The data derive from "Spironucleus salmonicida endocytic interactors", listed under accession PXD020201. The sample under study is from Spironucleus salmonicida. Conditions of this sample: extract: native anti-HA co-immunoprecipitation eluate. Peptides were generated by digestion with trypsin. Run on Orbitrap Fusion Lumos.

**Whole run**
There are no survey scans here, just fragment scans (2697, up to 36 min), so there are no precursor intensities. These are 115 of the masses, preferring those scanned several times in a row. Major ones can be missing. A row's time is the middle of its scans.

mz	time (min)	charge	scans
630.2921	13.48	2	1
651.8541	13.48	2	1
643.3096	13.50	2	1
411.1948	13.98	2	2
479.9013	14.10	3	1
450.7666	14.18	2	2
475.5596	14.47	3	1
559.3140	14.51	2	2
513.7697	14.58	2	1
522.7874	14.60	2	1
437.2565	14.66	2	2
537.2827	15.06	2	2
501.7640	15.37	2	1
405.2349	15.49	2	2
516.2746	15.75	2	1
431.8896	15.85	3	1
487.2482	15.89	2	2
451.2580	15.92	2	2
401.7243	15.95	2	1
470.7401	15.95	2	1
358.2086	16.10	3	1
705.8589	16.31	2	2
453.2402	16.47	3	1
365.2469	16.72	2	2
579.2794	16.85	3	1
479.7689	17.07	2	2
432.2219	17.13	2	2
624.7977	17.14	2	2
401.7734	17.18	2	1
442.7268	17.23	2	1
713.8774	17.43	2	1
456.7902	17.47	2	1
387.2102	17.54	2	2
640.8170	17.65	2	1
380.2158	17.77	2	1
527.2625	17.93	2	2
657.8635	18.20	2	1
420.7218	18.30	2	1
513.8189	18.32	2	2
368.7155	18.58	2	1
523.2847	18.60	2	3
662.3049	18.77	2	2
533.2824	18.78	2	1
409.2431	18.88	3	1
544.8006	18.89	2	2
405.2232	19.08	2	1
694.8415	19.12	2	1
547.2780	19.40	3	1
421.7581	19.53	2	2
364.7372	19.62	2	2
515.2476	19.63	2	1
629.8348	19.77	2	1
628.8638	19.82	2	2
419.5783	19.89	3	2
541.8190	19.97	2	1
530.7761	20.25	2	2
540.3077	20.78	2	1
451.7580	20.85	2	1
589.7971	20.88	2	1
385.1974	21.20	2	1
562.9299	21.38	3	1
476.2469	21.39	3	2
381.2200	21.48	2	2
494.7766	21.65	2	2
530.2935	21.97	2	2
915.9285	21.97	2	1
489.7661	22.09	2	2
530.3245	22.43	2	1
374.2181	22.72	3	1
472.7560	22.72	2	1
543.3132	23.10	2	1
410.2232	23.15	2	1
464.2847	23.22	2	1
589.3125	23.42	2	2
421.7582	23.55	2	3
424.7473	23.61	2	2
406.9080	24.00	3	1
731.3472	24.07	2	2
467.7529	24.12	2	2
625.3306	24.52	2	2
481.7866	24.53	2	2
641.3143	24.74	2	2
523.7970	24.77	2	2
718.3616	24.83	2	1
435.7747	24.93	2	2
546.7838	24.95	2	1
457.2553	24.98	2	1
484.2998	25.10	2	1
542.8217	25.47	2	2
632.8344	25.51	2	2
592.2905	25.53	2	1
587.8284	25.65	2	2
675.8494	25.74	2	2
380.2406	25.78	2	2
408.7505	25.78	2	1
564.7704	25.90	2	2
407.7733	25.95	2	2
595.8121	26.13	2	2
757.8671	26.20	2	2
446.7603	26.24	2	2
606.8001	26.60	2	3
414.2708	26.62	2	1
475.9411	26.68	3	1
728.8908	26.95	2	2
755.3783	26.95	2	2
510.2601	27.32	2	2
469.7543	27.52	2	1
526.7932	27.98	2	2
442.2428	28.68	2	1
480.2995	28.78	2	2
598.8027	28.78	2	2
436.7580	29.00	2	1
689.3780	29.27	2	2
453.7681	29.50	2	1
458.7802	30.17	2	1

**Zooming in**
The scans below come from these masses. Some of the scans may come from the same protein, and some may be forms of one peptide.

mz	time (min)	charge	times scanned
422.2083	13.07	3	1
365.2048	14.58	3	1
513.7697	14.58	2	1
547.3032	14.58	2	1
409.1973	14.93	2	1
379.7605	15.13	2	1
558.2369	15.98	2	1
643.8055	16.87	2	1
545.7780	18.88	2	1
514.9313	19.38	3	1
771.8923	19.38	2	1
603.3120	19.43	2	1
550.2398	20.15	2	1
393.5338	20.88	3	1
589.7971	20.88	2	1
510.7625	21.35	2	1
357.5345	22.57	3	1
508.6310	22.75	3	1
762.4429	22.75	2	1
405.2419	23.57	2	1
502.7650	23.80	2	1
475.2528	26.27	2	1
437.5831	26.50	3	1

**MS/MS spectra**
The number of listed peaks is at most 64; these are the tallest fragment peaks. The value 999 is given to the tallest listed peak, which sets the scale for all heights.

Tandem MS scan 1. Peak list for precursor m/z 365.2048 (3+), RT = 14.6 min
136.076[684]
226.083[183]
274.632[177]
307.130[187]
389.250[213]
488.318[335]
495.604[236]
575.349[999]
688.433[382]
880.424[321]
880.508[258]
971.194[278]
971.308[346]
Assignment: YNQLSVNKK
Match confidence: near certain
From: Pyruvate-flavodoxin oxidoreductase 4 (SS50377_12070, K7R8N0)
Annotated peaks:
389.250  y3
488.318  y4
575.349  y5
688.433  y6
136.076  immonium Y

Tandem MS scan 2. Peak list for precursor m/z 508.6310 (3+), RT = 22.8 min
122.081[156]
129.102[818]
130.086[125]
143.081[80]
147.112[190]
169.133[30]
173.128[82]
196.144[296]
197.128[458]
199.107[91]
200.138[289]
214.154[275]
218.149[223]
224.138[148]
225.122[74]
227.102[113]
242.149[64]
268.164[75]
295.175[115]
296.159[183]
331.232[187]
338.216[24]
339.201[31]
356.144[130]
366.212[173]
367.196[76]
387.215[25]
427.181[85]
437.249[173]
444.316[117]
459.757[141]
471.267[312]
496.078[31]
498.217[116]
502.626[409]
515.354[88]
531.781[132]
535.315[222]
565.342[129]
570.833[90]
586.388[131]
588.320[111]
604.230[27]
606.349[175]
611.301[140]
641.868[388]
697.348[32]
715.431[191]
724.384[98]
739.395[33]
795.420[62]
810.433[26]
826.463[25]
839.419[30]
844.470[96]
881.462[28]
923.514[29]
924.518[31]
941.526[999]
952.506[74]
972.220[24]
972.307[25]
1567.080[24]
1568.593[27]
Assignment: QLAAAKPEEAALLAK
Match confidence: near certain
From: Pyruvate-flavodoxin oxidoreductase 4 (SS50377_12070, K7R8N0)
Annotated peaks:
147.112  y1
218.149  y2
331.232  y3
444.316  y4
515.354  y5
586.388  y6
715.431  y7
844.470  y8
941.526  y9
471.267  y9(2+)
535.315  y10(2+)
570.833  y11(2+)
606.349  y12(2+)
641.868  y13(2+)
242.149  b2
129.102  y1-H2O
130.086  y1-NH3
200.138  y2-H2O
826.463  y8-H2O
923.514  y9-H2O
224.138  b2-H2O
225.122  b2-NH3
295.175  b3-H2O
296.159  b3-NH3
366.212  b4-H2O
367.196  b4-NH3
437.249  b5-H2O
565.342  b6-H2O
531.781  b11-H2O(2+)
588.320  b12-H2O(2+)
214.154  a2
502.626  precursor-H2O(3+)
143.081  int AA
199.107  int PE-CO
227.102  int PE
356.144  int PEE
427.181  int PEEA
498.217  int PEEAA
611.301  int PEEAAL
924.518  y9-H2O 13C

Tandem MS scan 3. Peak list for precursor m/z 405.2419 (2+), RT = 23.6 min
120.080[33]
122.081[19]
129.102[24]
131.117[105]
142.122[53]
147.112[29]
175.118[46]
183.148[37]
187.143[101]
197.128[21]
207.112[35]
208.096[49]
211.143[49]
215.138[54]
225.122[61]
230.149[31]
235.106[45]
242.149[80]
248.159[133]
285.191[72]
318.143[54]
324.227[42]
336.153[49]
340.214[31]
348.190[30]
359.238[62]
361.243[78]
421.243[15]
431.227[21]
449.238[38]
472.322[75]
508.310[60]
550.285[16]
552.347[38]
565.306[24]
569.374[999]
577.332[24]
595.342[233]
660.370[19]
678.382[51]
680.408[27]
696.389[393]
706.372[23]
Assignment: ITSFLTK
Match confidence: near certain
From: PPi-type phosphoenolpyruvate carboxykinase lobe 2 domain-containing protein (SS50377_28347, A0A9P8LLR9)
Annotated peaks:
147.112  y1
248.159  y2
361.243  y3
508.310  y4
595.342  y5
696.389  y6
215.138  b2
449.238  b4
129.102  y1-H2O
230.149  y2-H2O
577.332  y5-H2O
678.382  y6-H2O
197.128  b2-H2O
431.227  b4-H2O
187.143  a2
421.243  a4
318.143  int TSF-H2O
336.153  int TSF
348.190  int SFL
120.080  immonium F

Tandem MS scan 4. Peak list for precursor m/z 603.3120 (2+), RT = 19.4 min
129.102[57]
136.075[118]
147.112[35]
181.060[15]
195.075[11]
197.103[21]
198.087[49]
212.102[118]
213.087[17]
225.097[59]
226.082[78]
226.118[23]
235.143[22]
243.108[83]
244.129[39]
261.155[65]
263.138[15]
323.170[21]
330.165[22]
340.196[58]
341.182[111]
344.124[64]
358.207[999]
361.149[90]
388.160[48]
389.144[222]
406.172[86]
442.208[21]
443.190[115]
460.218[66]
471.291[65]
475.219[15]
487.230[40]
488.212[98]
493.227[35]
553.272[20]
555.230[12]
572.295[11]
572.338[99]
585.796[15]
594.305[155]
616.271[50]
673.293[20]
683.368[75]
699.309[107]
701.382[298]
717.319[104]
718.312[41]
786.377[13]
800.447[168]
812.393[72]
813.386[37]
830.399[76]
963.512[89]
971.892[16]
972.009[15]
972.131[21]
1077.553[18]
Assignment: QNYVETIPNK
Match confidence: near certain
From: Pyruvate-flavodoxin oxidoreductase 4 (SS50377_12070, K7R8N0)
Annotated peaks:
147.112  y1
261.155  y2
358.207  y3
471.291  y4
572.338  y5
701.382  y6
800.447  y7
963.512  y8
1077.553  y9
243.108  b2
406.172  b3
129.102  y1-H2O
244.129  y2-NH3
340.196  y3-H2O
341.182  y3-NH3
683.368  y6-H2O
225.097  b2-H2O
226.082  b2-NH3
388.160  b3-H2O
389.144  b3-NH3
487.230  b4-H2O
488.212  b4-NH3
616.271  b5-H2O
717.319  b6-H2O
830.399  b7-H2O
594.305  precursor-H2O(2+)
212.102  int PN
235.143  int YV-CO
263.138  int YV
330.165  int VET
493.227  int YVET
136.075  immonium Y

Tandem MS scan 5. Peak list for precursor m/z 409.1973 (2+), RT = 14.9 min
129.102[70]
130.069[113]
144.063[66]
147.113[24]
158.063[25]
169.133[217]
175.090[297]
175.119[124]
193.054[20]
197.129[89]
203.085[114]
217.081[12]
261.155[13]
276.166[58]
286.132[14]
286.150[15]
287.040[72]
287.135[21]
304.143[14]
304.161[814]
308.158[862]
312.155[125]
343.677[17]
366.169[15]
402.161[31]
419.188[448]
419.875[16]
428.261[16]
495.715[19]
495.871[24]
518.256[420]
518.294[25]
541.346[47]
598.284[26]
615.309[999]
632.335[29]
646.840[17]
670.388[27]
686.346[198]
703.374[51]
Assignment: MAPVDER
Match confidence: near certain
From: PPi-type phosphoenolpyruvate carboxykinase lobe 2 domain-containing protein (SS50377_28347, A0A9P8LLR9)
Annotated peaks:
175.119  y1
304.161  y2
419.188  y3
518.256  y4
615.309  y5
308.158  y5(2+)
686.346  y6
343.677  y6(2+)
203.085  b2
286.150  y2-H2O
287.135  y2-NH3
402.161  y3-NH3
598.284  y5-NH3
175.090  a2
169.133  int PV-CO
197.129  int PV
312.155  int PVD

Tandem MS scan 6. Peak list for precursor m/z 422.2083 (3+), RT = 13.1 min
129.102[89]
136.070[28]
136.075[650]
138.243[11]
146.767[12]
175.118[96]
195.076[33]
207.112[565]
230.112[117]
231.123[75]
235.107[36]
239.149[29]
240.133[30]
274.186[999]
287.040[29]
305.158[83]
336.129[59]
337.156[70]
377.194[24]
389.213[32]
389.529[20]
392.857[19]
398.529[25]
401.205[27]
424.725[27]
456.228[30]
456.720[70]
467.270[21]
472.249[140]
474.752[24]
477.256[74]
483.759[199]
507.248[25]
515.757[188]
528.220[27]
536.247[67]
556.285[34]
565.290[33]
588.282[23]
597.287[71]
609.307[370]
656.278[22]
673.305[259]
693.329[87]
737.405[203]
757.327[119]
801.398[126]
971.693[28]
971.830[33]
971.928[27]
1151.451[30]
Assignment: AYTQKHM[+15.9949]DVR
Match confidence: near certain
From: PPi-type phosphoenolpyruvate carboxykinase lobe 2 domain-containing protein (SS50377_28347, A0A9P8LLR9)
Annotated peaks:
175.118  y1
274.186  y2
389.213  y3
536.247  y4
673.305  y5
337.156  y5(2+)
801.398  y6
401.205  y6(2+)
515.757  y8(2+)
597.287  y9(2+)
398.529  y9(3+)
235.107  b2
472.249  y4-CH4SO
609.307  y5-CH4SO
656.278  y5-NH3
305.158  y5-CH4SO(2+)
737.405  y6-CH4SO
456.228  y7-H2O(2+)
456.720  y7-NH3(2+)
483.759  y8-CH4SO(2+)
507.248  y8-NH3(2+)
565.290  y9-CH4SO(2+)
588.282  y9-H2O(2+)
207.112  a2
230.112  int TQ
528.220  int KHM[+15.9949]D
136.075  immonium Y

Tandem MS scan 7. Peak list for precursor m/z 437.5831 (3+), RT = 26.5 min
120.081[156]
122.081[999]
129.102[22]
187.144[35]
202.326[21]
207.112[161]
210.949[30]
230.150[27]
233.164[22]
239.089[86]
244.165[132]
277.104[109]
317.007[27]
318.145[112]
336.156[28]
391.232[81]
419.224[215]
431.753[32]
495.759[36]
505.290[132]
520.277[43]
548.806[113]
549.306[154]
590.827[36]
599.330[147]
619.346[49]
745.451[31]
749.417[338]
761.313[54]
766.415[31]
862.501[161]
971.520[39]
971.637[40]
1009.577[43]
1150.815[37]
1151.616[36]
Against scan 3, this peptide measures about 501.26 Da heavier. Moved by the same mass: scan 3's y2 to 749.417 (y6 here), y3 to 862.501 (y7 here), y4 to 1009.577 (y8 here).
Assignment: ITSFLTKEFPK
Match confidence: near certain
From: PPi-type phosphoenolpyruvate carboxykinase lobe 2 domain-containing protein (SS50377_28347, A0A9P8LLR9)
Annotated peaks:
244.165  y2
391.232  y3
520.277  y4
749.417  y6
862.501  y7
431.753  y7(2+)
1009.577  y8
505.290  y8(2+)
548.806  y9(2+)
599.330  y10(2+)
129.102  y1-H2O
187.144  a2
318.145  int TSF-H2O
336.156  int TSF
120.081  immonium F
549.306  y9(2+) 13C

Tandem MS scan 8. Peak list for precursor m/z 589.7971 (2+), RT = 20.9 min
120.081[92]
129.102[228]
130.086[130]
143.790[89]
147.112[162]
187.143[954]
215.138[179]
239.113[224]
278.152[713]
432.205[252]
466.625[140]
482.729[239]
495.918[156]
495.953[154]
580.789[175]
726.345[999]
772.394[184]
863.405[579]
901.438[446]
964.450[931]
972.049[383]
Assignment: TLTHTFAEMK
Match confidence: near certain
From: PPi-type phosphoenolpyruvate carboxykinase lobe 2 domain-containing protein (SS50377_28347, A0A9P8LLR9)
Annotated peaks:
147.112  y1
278.152  y2
726.345  y6
863.405  y7
432.205  y7(2+)
964.450  y8
482.729  y8(2+)
215.138  b2
772.394  b7
901.438  b8
129.102  y1-H2O
130.086  y1-NH3
187.143  a2
580.789  precursor-H2O(2+)
239.113  int TH
120.081  immonium F

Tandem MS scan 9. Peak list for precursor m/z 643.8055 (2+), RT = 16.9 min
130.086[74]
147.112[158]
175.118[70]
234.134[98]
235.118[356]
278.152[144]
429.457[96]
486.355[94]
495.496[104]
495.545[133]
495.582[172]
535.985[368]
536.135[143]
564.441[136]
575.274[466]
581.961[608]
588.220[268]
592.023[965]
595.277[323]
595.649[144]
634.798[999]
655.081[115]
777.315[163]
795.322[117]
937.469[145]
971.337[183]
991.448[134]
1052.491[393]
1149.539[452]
Assignment: HPDTNETLTMK
Match confidence: near certain
From: PPi-type phosphoenolpyruvate carboxykinase lobe 2 domain-containing protein (SS50377_28347, A0A9P8LLR9)
Annotated peaks:
147.112  y1
278.152  y2
937.469  y8
1052.491  y9
1149.539  y10
575.274  y10(2+)
235.118  b2
795.322  b7
130.086  y1-NH3
777.315  b7-H2O
991.448  b9-H2O
634.798  precursor-H2O(2+)

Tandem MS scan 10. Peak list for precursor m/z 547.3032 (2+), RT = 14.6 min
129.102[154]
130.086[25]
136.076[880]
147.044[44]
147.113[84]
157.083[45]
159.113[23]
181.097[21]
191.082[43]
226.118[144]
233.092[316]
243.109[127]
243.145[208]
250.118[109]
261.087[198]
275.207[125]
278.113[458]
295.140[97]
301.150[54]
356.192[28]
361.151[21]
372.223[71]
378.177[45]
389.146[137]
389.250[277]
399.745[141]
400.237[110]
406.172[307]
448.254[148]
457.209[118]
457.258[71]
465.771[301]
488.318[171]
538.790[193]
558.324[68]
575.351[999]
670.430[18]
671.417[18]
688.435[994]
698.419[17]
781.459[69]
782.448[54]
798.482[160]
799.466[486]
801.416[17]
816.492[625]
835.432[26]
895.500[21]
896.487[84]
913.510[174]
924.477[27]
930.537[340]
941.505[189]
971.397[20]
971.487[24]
The same neutral mass as scan 1, in a different charge state and at about the same time. The peaks in common include that scan's y3, y4, y5 and y6.
Assignment: YNQLSVNKK
Match confidence: near certain
From: Pyruvate-flavodoxin oxidoreductase 4 (SS50377_12070, K7R8N0)
Annotated peaks:
147.113  y1
275.207  y2
389.250  y3
488.318  y4
575.351  y5
688.435  y6
816.492  y7
930.537  y8
465.771  y8(2+)
278.113  b2
406.172  b3
129.102  y1-H2O
130.086  y1-NH3
372.223  y3-NH3
558.324  y5-NH3
670.430  y6-H2O
798.482  y7-H2O
799.466  y7-NH3
399.745  y7-H2O(2+)
400.237  y7-NH3(2+)
913.510  y8-NH3
457.258  y8-NH3(2+)
261.087  b2-NH3
389.146  b3-NH3
250.118  a2
378.177  a3
538.790  precursor-NH3(2+)
243.109  int NQ
243.145  int NK
301.150  int SVN
356.192  int NQL
136.076  immonium Y

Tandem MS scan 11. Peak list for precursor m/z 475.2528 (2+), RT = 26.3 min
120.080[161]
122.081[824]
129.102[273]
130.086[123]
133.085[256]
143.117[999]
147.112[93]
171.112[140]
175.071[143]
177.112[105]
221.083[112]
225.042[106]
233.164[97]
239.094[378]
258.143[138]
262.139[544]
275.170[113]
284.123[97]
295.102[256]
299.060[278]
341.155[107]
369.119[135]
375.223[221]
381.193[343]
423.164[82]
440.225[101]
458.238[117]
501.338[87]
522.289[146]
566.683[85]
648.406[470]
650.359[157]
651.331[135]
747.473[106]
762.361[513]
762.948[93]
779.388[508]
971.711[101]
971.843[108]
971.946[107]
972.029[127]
Assignment: GLQEFLDK
Match confidence: near certain
From: Pyruvate-flavodoxin oxidoreductase 4 (SS50377_12070, K7R8N0)
Annotated peaks:
147.112  y1
262.139  y2
375.223  y3
522.289  y4
651.331  y5
779.388  y6
171.112  b2
129.102  y1-H2O
130.086  y1-NH3
762.361  y6-NH3
381.193  y6-H2O(2+)
143.117  a2
120.080  immonium F

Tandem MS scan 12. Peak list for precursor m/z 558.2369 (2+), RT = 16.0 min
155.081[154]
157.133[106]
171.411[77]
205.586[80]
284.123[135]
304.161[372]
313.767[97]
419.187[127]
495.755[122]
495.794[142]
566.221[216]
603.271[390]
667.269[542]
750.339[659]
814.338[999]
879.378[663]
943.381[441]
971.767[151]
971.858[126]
Assignment: ATEFTM[+15.9949]DER
Match confidence: near certain
From: Pyruvate-flavodoxin oxidoreductase 4 (SS50377_12070, K7R8N0)
Annotated peaks:
304.161  y2
419.187  y3
566.221  y4
667.269  y5
814.338  y6
943.381  y7
603.271  y5-CH4SO
750.339  y6-CH4SO
879.378  y7-CH4SO
155.081  b2-H2O
284.123  b3-H2O

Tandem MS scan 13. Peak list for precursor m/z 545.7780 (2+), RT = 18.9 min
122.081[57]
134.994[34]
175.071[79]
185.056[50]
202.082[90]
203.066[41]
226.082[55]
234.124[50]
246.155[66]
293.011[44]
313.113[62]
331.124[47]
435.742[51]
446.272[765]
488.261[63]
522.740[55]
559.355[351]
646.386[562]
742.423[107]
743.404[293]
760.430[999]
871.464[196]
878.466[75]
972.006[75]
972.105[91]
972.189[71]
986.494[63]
Assignment: DSQNSISLAR
Match confidence: near certain
From: Uncharacterized protein (SS50377_16817, V6LGL5)
Annotated peaks:
246.155  y2
446.272  y4
559.355  y5
646.386  y6
760.430  y7
488.261  y9(2+)
203.066  b2
331.124  b3
742.423  y7-H2O
743.404  y7-NH3
871.464  y8-NH3
435.742  y8-H2O(2+)
185.056  b2-H2O
313.113  b3-H2O
175.071  a2
202.082  int NS

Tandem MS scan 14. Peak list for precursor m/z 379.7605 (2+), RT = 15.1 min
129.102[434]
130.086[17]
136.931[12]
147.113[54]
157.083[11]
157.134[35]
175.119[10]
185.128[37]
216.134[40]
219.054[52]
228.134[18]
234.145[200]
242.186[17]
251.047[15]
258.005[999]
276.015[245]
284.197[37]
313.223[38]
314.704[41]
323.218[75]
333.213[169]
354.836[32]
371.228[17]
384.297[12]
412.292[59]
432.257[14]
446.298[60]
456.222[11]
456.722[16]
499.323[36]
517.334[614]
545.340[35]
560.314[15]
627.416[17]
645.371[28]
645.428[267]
Assignment: IKAIVSK
Match confidence: near certain
From: Pyruvate-flavodoxin oxidoreductase 4 (SS50377_12070, K7R8N0)
Annotated peaks:
147.113  y1
234.145  y2
333.213  y3
446.298  y4
517.334  y5
645.428  y6
323.218  y6(2+)
242.186  b2
313.223  b3
129.102  y1-H2O
130.086  y1-NH3
216.134  y2-H2O
499.323  y5-H2O
627.416  y6-H2O
314.704  y6-NH3(2+)
157.134  int AI-CO
185.128  int AI
284.197  int AIV
371.228  int AIVS
412.292  int KAIV

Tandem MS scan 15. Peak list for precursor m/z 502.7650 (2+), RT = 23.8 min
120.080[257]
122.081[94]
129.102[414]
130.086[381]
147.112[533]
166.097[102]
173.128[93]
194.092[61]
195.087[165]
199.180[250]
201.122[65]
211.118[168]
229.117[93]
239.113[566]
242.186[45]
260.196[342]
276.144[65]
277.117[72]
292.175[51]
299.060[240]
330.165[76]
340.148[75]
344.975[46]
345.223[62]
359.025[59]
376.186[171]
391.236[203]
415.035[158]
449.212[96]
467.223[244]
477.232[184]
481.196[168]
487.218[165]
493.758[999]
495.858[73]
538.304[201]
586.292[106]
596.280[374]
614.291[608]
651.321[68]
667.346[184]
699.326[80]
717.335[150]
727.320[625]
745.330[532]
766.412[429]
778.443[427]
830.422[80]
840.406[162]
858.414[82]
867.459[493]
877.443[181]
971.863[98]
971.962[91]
Assignment: HTVEFMLK
Match confidence: near certain
From: PPi-type phosphoenolpyruvate carboxykinase lobe 2 domain-containing protein (SS50377_28347, A0A9P8LLR9)
Annotated peaks:
147.112  y1
260.196  y2
391.236  y3
538.304  y4
667.346  y5
766.412  y6
867.459  y7
239.113  b2
467.223  b4
614.291  b5
745.330  b6
858.414  b7
129.102  y1-H2O
130.086  y1-NH3
242.186  y2-H2O
449.212  b4-H2O
596.280  b5-H2O
727.320  b6-H2O
840.406  b7-H2O
211.118  a2
586.292  a5
717.335  a6
830.422  a7
493.758  precursor-H2O(2+)
173.128  int TV-CO
201.122  int TV
229.117  int VE
277.117  int EF
330.165  int TVE
376.186  int VEF
477.232  int TVEF
120.080  immonium F

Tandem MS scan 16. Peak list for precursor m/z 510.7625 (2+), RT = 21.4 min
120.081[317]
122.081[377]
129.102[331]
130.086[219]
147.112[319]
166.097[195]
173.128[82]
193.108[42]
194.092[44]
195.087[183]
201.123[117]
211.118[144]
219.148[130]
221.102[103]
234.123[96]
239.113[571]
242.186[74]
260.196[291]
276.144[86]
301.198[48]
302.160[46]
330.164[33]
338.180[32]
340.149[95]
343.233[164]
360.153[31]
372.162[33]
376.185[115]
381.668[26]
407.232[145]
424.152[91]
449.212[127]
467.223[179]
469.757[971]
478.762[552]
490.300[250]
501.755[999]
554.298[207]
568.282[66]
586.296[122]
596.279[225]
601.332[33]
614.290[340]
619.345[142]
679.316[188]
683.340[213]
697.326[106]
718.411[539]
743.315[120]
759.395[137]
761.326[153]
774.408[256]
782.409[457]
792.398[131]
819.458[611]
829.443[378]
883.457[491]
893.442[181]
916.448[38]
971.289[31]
Against scan 15, this peptide measures about 16.00 Da heavier. The peaks in common include that scan's b2, b4, b5, y1 and y2. Shifted by that mass: that scan's b6 to 761.326, y3 to 407.232, y4 to 554.298, y5 to 683.340, y6 to 782.409.
Assignment: HTVEFM[+15.9949]LK
Match confidence: near certain
From: PPi-type phosphoenolpyruvate carboxykinase lobe 2 domain-containing protein (SS50377_28347, A0A9P8LLR9)
Annotated peaks:
147.112  y1
260.196  y2
407.232  y3
554.298  y4
683.340  y5
782.409  y6
883.457  y7
239.113  b2
338.180  b3
467.223  b4
614.290  b5
761.326  b6
129.102  y1-H2O
130.086  y1-NH3
242.186  y2-H2O
343.233  y3-CH4SO
490.300  y4-CH4SO
619.345  y5-CH4SO
718.411  y6-CH4SO
819.458  y7-CH4SO
221.102  b2-H2O
449.212  b4-H2O
596.279  b5-H2O
697.326  b6-CH4SO
743.315  b6-H2O
372.162  b6-H2O(2+)
211.118  a2
586.296  a5
478.762  precursor-CH4SO(2+)
501.755  precursor-H2O(2+)
173.128  int TV-CO
201.123  int TV
330.164  int TVE
376.185  int VEF
424.152  int EFM[+15.9949]
120.081  immonium F

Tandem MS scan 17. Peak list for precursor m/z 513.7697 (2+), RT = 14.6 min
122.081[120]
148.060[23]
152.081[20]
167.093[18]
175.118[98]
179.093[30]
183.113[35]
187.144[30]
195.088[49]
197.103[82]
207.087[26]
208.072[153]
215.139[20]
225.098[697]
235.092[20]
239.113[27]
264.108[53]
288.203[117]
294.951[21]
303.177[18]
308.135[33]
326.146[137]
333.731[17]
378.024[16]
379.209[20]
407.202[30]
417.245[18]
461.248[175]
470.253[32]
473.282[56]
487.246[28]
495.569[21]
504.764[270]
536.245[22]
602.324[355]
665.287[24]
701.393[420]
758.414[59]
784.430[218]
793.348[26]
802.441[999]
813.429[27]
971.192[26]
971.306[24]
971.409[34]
Assignment: SHTVGQELR
Match confidence: near certain
From: Pyruvate-flavodoxin oxidoreductase 4 (SS50377_12070, K7R8N0)
Annotated peaks:
175.118  y1
288.203  y2
417.245  y3
602.324  y5
701.393  y6
802.441  y7
470.253  y8(2+)
225.098  b2
326.146  b3
784.430  y7-H2O
461.248  y8-H2O(2+)
207.087  b2-H2O
308.135  b3-H2O
407.202  b4-H2O
197.103  a2
504.764  precursor-H2O(2+)
239.113  int HT

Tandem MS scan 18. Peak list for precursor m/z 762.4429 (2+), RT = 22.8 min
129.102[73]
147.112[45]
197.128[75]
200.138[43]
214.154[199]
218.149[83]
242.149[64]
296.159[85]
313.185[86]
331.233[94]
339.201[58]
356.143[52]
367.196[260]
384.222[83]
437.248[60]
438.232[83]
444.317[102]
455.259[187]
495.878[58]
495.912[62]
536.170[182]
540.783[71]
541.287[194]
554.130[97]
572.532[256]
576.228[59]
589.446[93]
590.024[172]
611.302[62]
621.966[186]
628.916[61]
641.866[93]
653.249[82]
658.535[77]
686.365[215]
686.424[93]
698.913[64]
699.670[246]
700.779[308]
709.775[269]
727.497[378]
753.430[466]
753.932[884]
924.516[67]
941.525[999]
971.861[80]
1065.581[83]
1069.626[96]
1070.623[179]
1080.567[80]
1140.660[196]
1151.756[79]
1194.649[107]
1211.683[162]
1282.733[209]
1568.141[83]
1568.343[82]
Same neutral mass as scan 2, at another charge and at about the same time. Shared peaks include scan 2's b2, y1, y2, y3, y4, y9 and y13(2+).
Assignment: QLAAAKPEEAALLAK
Match confidence: near certain
From: Pyruvate-flavodoxin oxidoreductase 4 (SS50377_12070, K7R8N0)
Annotated peaks:
147.112  y1
218.149  y2
331.233  y3
444.317  y4
941.525  y9
1069.626  y10
1140.660  y11
1211.683  y12
1282.733  y13
641.866  y13(2+)
242.149  b2
313.185  b3
384.222  b4
455.259  b5
1080.567  b11
540.783  b11(2+)
129.102  y1-H2O
200.138  y2-H2O
296.159  b3-NH3
367.196  b4-NH3
437.248  b5-H2O
438.232  b5-NH3
214.154  a2
753.430  precursor-H2O(2+)
753.932  precursor-NH3(2+)
356.143  int PEE
611.302  int PEEAAL

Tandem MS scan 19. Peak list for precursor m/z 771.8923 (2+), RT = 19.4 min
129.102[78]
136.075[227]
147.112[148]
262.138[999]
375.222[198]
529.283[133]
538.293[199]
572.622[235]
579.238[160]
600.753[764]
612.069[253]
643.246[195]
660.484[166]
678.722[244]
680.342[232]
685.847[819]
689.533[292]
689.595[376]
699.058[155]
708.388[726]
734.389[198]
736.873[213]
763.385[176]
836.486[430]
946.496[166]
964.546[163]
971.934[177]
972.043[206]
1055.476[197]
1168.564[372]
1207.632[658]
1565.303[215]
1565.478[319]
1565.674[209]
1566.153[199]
Assignment: ATYDQQKGYLIDK
Match confidence: near certain
From: PPi-type phosphoenolpyruvate carboxykinase lobe 2 domain-containing protein (SS50377_28347, A0A9P8LLR9)
Annotated peaks:
147.112  y1
262.138  y2
375.222  y3
708.388  y6
836.486  y7
964.546  y8
1207.632  y10
685.847  y11(2+)
579.238  b5
1055.476  b9
1168.564  b10
129.102  y1-H2O
538.293  y9-NH3(2+)
136.075  immonium Y

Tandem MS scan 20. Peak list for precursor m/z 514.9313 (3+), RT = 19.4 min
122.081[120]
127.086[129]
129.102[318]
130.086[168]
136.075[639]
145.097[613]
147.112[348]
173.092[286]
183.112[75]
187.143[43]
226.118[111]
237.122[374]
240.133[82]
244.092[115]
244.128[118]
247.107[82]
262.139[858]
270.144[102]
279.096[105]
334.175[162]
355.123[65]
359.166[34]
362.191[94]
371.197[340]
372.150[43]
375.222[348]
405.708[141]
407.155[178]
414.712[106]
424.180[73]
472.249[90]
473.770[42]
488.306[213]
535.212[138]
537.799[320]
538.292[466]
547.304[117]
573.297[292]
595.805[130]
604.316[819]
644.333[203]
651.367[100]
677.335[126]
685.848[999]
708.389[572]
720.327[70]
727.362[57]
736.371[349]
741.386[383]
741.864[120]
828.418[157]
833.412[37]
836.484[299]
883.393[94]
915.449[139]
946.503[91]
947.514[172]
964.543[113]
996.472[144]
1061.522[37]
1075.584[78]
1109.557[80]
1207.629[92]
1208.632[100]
Same neutral mass as scan 19, in a different charge state and at about the same time. Recurring here: that scan's y1, y2, y3, y6, y7, y8, y10 and y11(2+).
Assignment: ATYDQQKGYLIDK
Match confidence: near certain
From: PPi-type phosphoenolpyruvate carboxykinase lobe 2 domain-containing protein (SS50377_28347, A0A9P8LLR9)
Annotated peaks:
147.112  y1
262.139  y2
375.222  y3
488.306  y4
651.367  y5
708.389  y6
836.484  y7
964.543  y8
1207.629  y10
604.316  y10(2+)
685.848  y11(2+)
736.371  y12(2+)
173.092  b2
129.102  y1-H2O
130.086  y1-NH3
244.128  y2-H2O
947.514  y8-NH3
473.770  y8-H2O(2+)
537.799  y9-H2O(2+)
538.292  y9-NH3(2+)
595.805  y10-NH3(2+)
677.335  y11-NH3(2+)
727.362  y12-H2O(2+)
145.097  a2
244.092  int DQ
279.096  int YD
334.175  int GYL
372.150  int DQQ
407.155  int YDQ
535.212  int YDQQ
136.075  immonium Y
1208.632  y10 13C

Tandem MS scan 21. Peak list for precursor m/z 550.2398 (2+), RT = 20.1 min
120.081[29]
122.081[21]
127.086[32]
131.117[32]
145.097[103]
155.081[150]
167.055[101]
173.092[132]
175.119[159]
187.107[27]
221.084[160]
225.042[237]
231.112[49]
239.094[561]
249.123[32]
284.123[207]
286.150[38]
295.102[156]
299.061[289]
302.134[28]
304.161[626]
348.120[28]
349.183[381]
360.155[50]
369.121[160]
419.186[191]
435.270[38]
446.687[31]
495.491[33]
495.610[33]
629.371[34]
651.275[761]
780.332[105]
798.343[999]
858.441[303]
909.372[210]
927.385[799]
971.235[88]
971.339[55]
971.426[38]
Against scan 12, the neutral mass is about 15.99 Da lighter. Shared peaks include that scan's y2 and y3. Moved by the same mass: that scan's y5 to 651.275, y6 to 798.343, y7 to 927.385.
Assignment: ATEFTMDER
Match confidence: near certain
From: Pyruvate-flavodoxin oxidoreductase 4 (SS50377_12070, K7R8N0)
Annotated peaks:
175.119  y1
304.161  y2
419.186  y3
651.275  y5
798.343  y6
927.385  y7
173.092  b2
302.134  b3
286.150  y2-H2O
780.332  y6-H2O
909.372  y7-H2O
155.081  b2-H2O
284.123  b3-H2O
145.097  a2
231.112  int FT-H2O
249.123  int FT
348.120  int TMD
120.081  immonium F

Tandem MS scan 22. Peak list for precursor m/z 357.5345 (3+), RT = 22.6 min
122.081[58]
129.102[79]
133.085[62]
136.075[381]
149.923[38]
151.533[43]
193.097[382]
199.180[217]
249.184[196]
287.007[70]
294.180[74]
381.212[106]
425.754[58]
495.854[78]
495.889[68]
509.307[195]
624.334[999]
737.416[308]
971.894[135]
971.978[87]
Assignment: GYLIDKSFK
Match confidence: near certain
From: PPi-type phosphoenolpyruvate carboxykinase lobe 2 domain-containing protein (SS50377_28347, A0A9P8LLR9)
Annotated peaks:
294.180  y2
381.212  y3
509.307  y4
624.334  y5
737.416  y6
425.754  y7(2+)
129.102  y1-H2O
193.097  a2
136.075  immonium Y

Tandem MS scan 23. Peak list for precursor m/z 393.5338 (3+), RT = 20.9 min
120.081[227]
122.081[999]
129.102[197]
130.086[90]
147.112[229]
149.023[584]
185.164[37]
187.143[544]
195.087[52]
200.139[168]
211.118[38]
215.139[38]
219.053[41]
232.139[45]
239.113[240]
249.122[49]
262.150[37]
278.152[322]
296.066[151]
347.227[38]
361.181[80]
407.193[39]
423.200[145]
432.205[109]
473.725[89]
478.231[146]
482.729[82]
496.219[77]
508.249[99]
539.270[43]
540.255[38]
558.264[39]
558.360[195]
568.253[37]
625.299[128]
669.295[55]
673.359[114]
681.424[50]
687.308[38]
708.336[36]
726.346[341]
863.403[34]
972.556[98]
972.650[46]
The same neutral mass as scan 8, in a different charge state and at about the same time. Recurring here: scan 8's b2, y1, y2, y6, y7, y7(2+) and y8(2+).
Assignment: TLTHTFAEMK
Match confidence: near certain
From: PPi-type phosphoenolpyruvate carboxykinase lobe 2 domain-containing protein (SS50377_28347, A0A9P8LLR9)
Annotated peaks:
147.112  y1
278.152  y2
407.193  y3
478.231  y4
625.299  y5
726.346  y6
863.403  y7
432.205  y7(2+)
482.729  y8(2+)
539.270  y9(2+)
215.139  b2
129.102  y1-H2O
130.086  y1-NH3
708.336  y6-H2O
423.200  y7-H2O(2+)
473.725  y8-H2O(2+)
187.143  a2
211.118  int TH-CO
239.113  int TH
249.122  int TF
120.081  immonium F

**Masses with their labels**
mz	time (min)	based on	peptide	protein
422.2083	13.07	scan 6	AYTQKHM[+15.9949]DVR	PPi-type phosphoenolpyruvate carboxykinase lobe 2 domain-containing protein (A0A9P8LLR9)
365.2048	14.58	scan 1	YNQLSVNKK	Pyruvate-flavodoxin oxidoreductase 4 (K7R8N0)
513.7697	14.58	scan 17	SHTVGQELR	Pyruvate-flavodoxin oxidoreductase 4 (K7R8N0)
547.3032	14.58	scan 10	YNQLSVNKK	Pyruvate-flavodoxin oxidoreductase 4 (K7R8N0)
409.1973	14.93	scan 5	MAPVDER	PPi-type phosphoenolpyruvate carboxykinase lobe 2 domain-containing protein (A0A9P8LLR9)
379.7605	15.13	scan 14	IKAIVSK	Pyruvate-flavodoxin oxidoreductase 4 (K7R8N0)
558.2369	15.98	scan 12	ATEFTM[+15.9949]DER	Pyruvate-flavodoxin oxidoreductase 4 (K7R8N0)
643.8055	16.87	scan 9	HPDTNETLTMK	PPi-type phosphoenolpyruvate carboxykinase lobe 2 domain-containing protein (A0A9P8LLR9)
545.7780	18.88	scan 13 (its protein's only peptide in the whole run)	DSQNSISLAR	Uncharacterized protein (V6LGL5) (rests on one peptide)
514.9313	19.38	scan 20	ATYDQQKGYLIDK	PPi-type phosphoenolpyruvate carboxykinase lobe 2 domain-containing protein (A0A9P8LLR9)
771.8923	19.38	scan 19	ATYDQQKGYLIDK	PPi-type phosphoenolpyruvate carboxykinase lobe 2 domain-containing protein (A0A9P8LLR9)
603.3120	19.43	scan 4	QNYVETIPNK	Pyruvate-flavodoxin oxidoreductase 4 (K7R8N0)
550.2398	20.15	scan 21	ATEFTMDER	Pyruvate-flavodoxin oxidoreductase 4 (K7R8N0)
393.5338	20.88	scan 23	TLTHTFAEMK	PPi-type phosphoenolpyruvate carboxykinase lobe 2 domain-containing protein (A0A9P8LLR9)
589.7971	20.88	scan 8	TLTHTFAEMK	PPi-type phosphoenolpyruvate carboxykinase lobe 2 domain-containing protein (A0A9P8LLR9)
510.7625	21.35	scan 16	HTVEFM[+15.9949]LK	PPi-type phosphoenolpyruvate carboxykinase lobe 2 domain-containing protein (A0A9P8LLR9)
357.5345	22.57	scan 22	GYLIDKSFK	PPi-type phosphoenolpyruvate carboxykinase lobe 2 domain-containing protein (A0A9P8LLR9)
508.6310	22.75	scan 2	QLAAAKPEEAALLAK	Pyruvate-flavodoxin oxidoreductase 4 (K7R8N0)
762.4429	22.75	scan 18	QLAAAKPEEAALLAK	Pyruvate-flavodoxin oxidoreductase 4 (K7R8N0)
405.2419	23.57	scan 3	ITSFLTK	PPi-type phosphoenolpyruvate carboxykinase lobe 2 domain-containing protein (A0A9P8LLR9)
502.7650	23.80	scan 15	HTVEFMLK	PPi-type phosphoenolpyruvate carboxykinase lobe 2 domain-containing protein (A0A9P8LLR9)
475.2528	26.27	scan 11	GLQEFLDK	Pyruvate-flavodoxin oxidoreductase 4 (K7R8N0)
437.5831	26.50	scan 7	ITSFLTKEFPK	PPi-type phosphoenolpyruvate carboxykinase lobe 2 domain-containing protein (A0A9P8LLR9)

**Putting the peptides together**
- Scans 1, 2, 4, 10, 11, 12, 14, 17, 18 and 21: 7 peptides of Pyruvate-flavodoxin oxidoreductase 4 (SS50377_12070, K7R8N0). These scans cover residues 795-813, 908-914, 942-950, 1151-1173 and 1178-1186 of its 1186 residues.
- Scans 3, 5, 6, 7, 8, 9, 15, 16, 19, 20, 22 and 23: 9 peptides of PPi-type phosphoenolpyruvate carboxykinase lobe 2 domain-containing protein (SS50377_28347, A0A9P8LLR9). These scans cover residues 93-110, 190-197, 243-252, 438-447, 454-469 and 491-501 of its 1215 residues.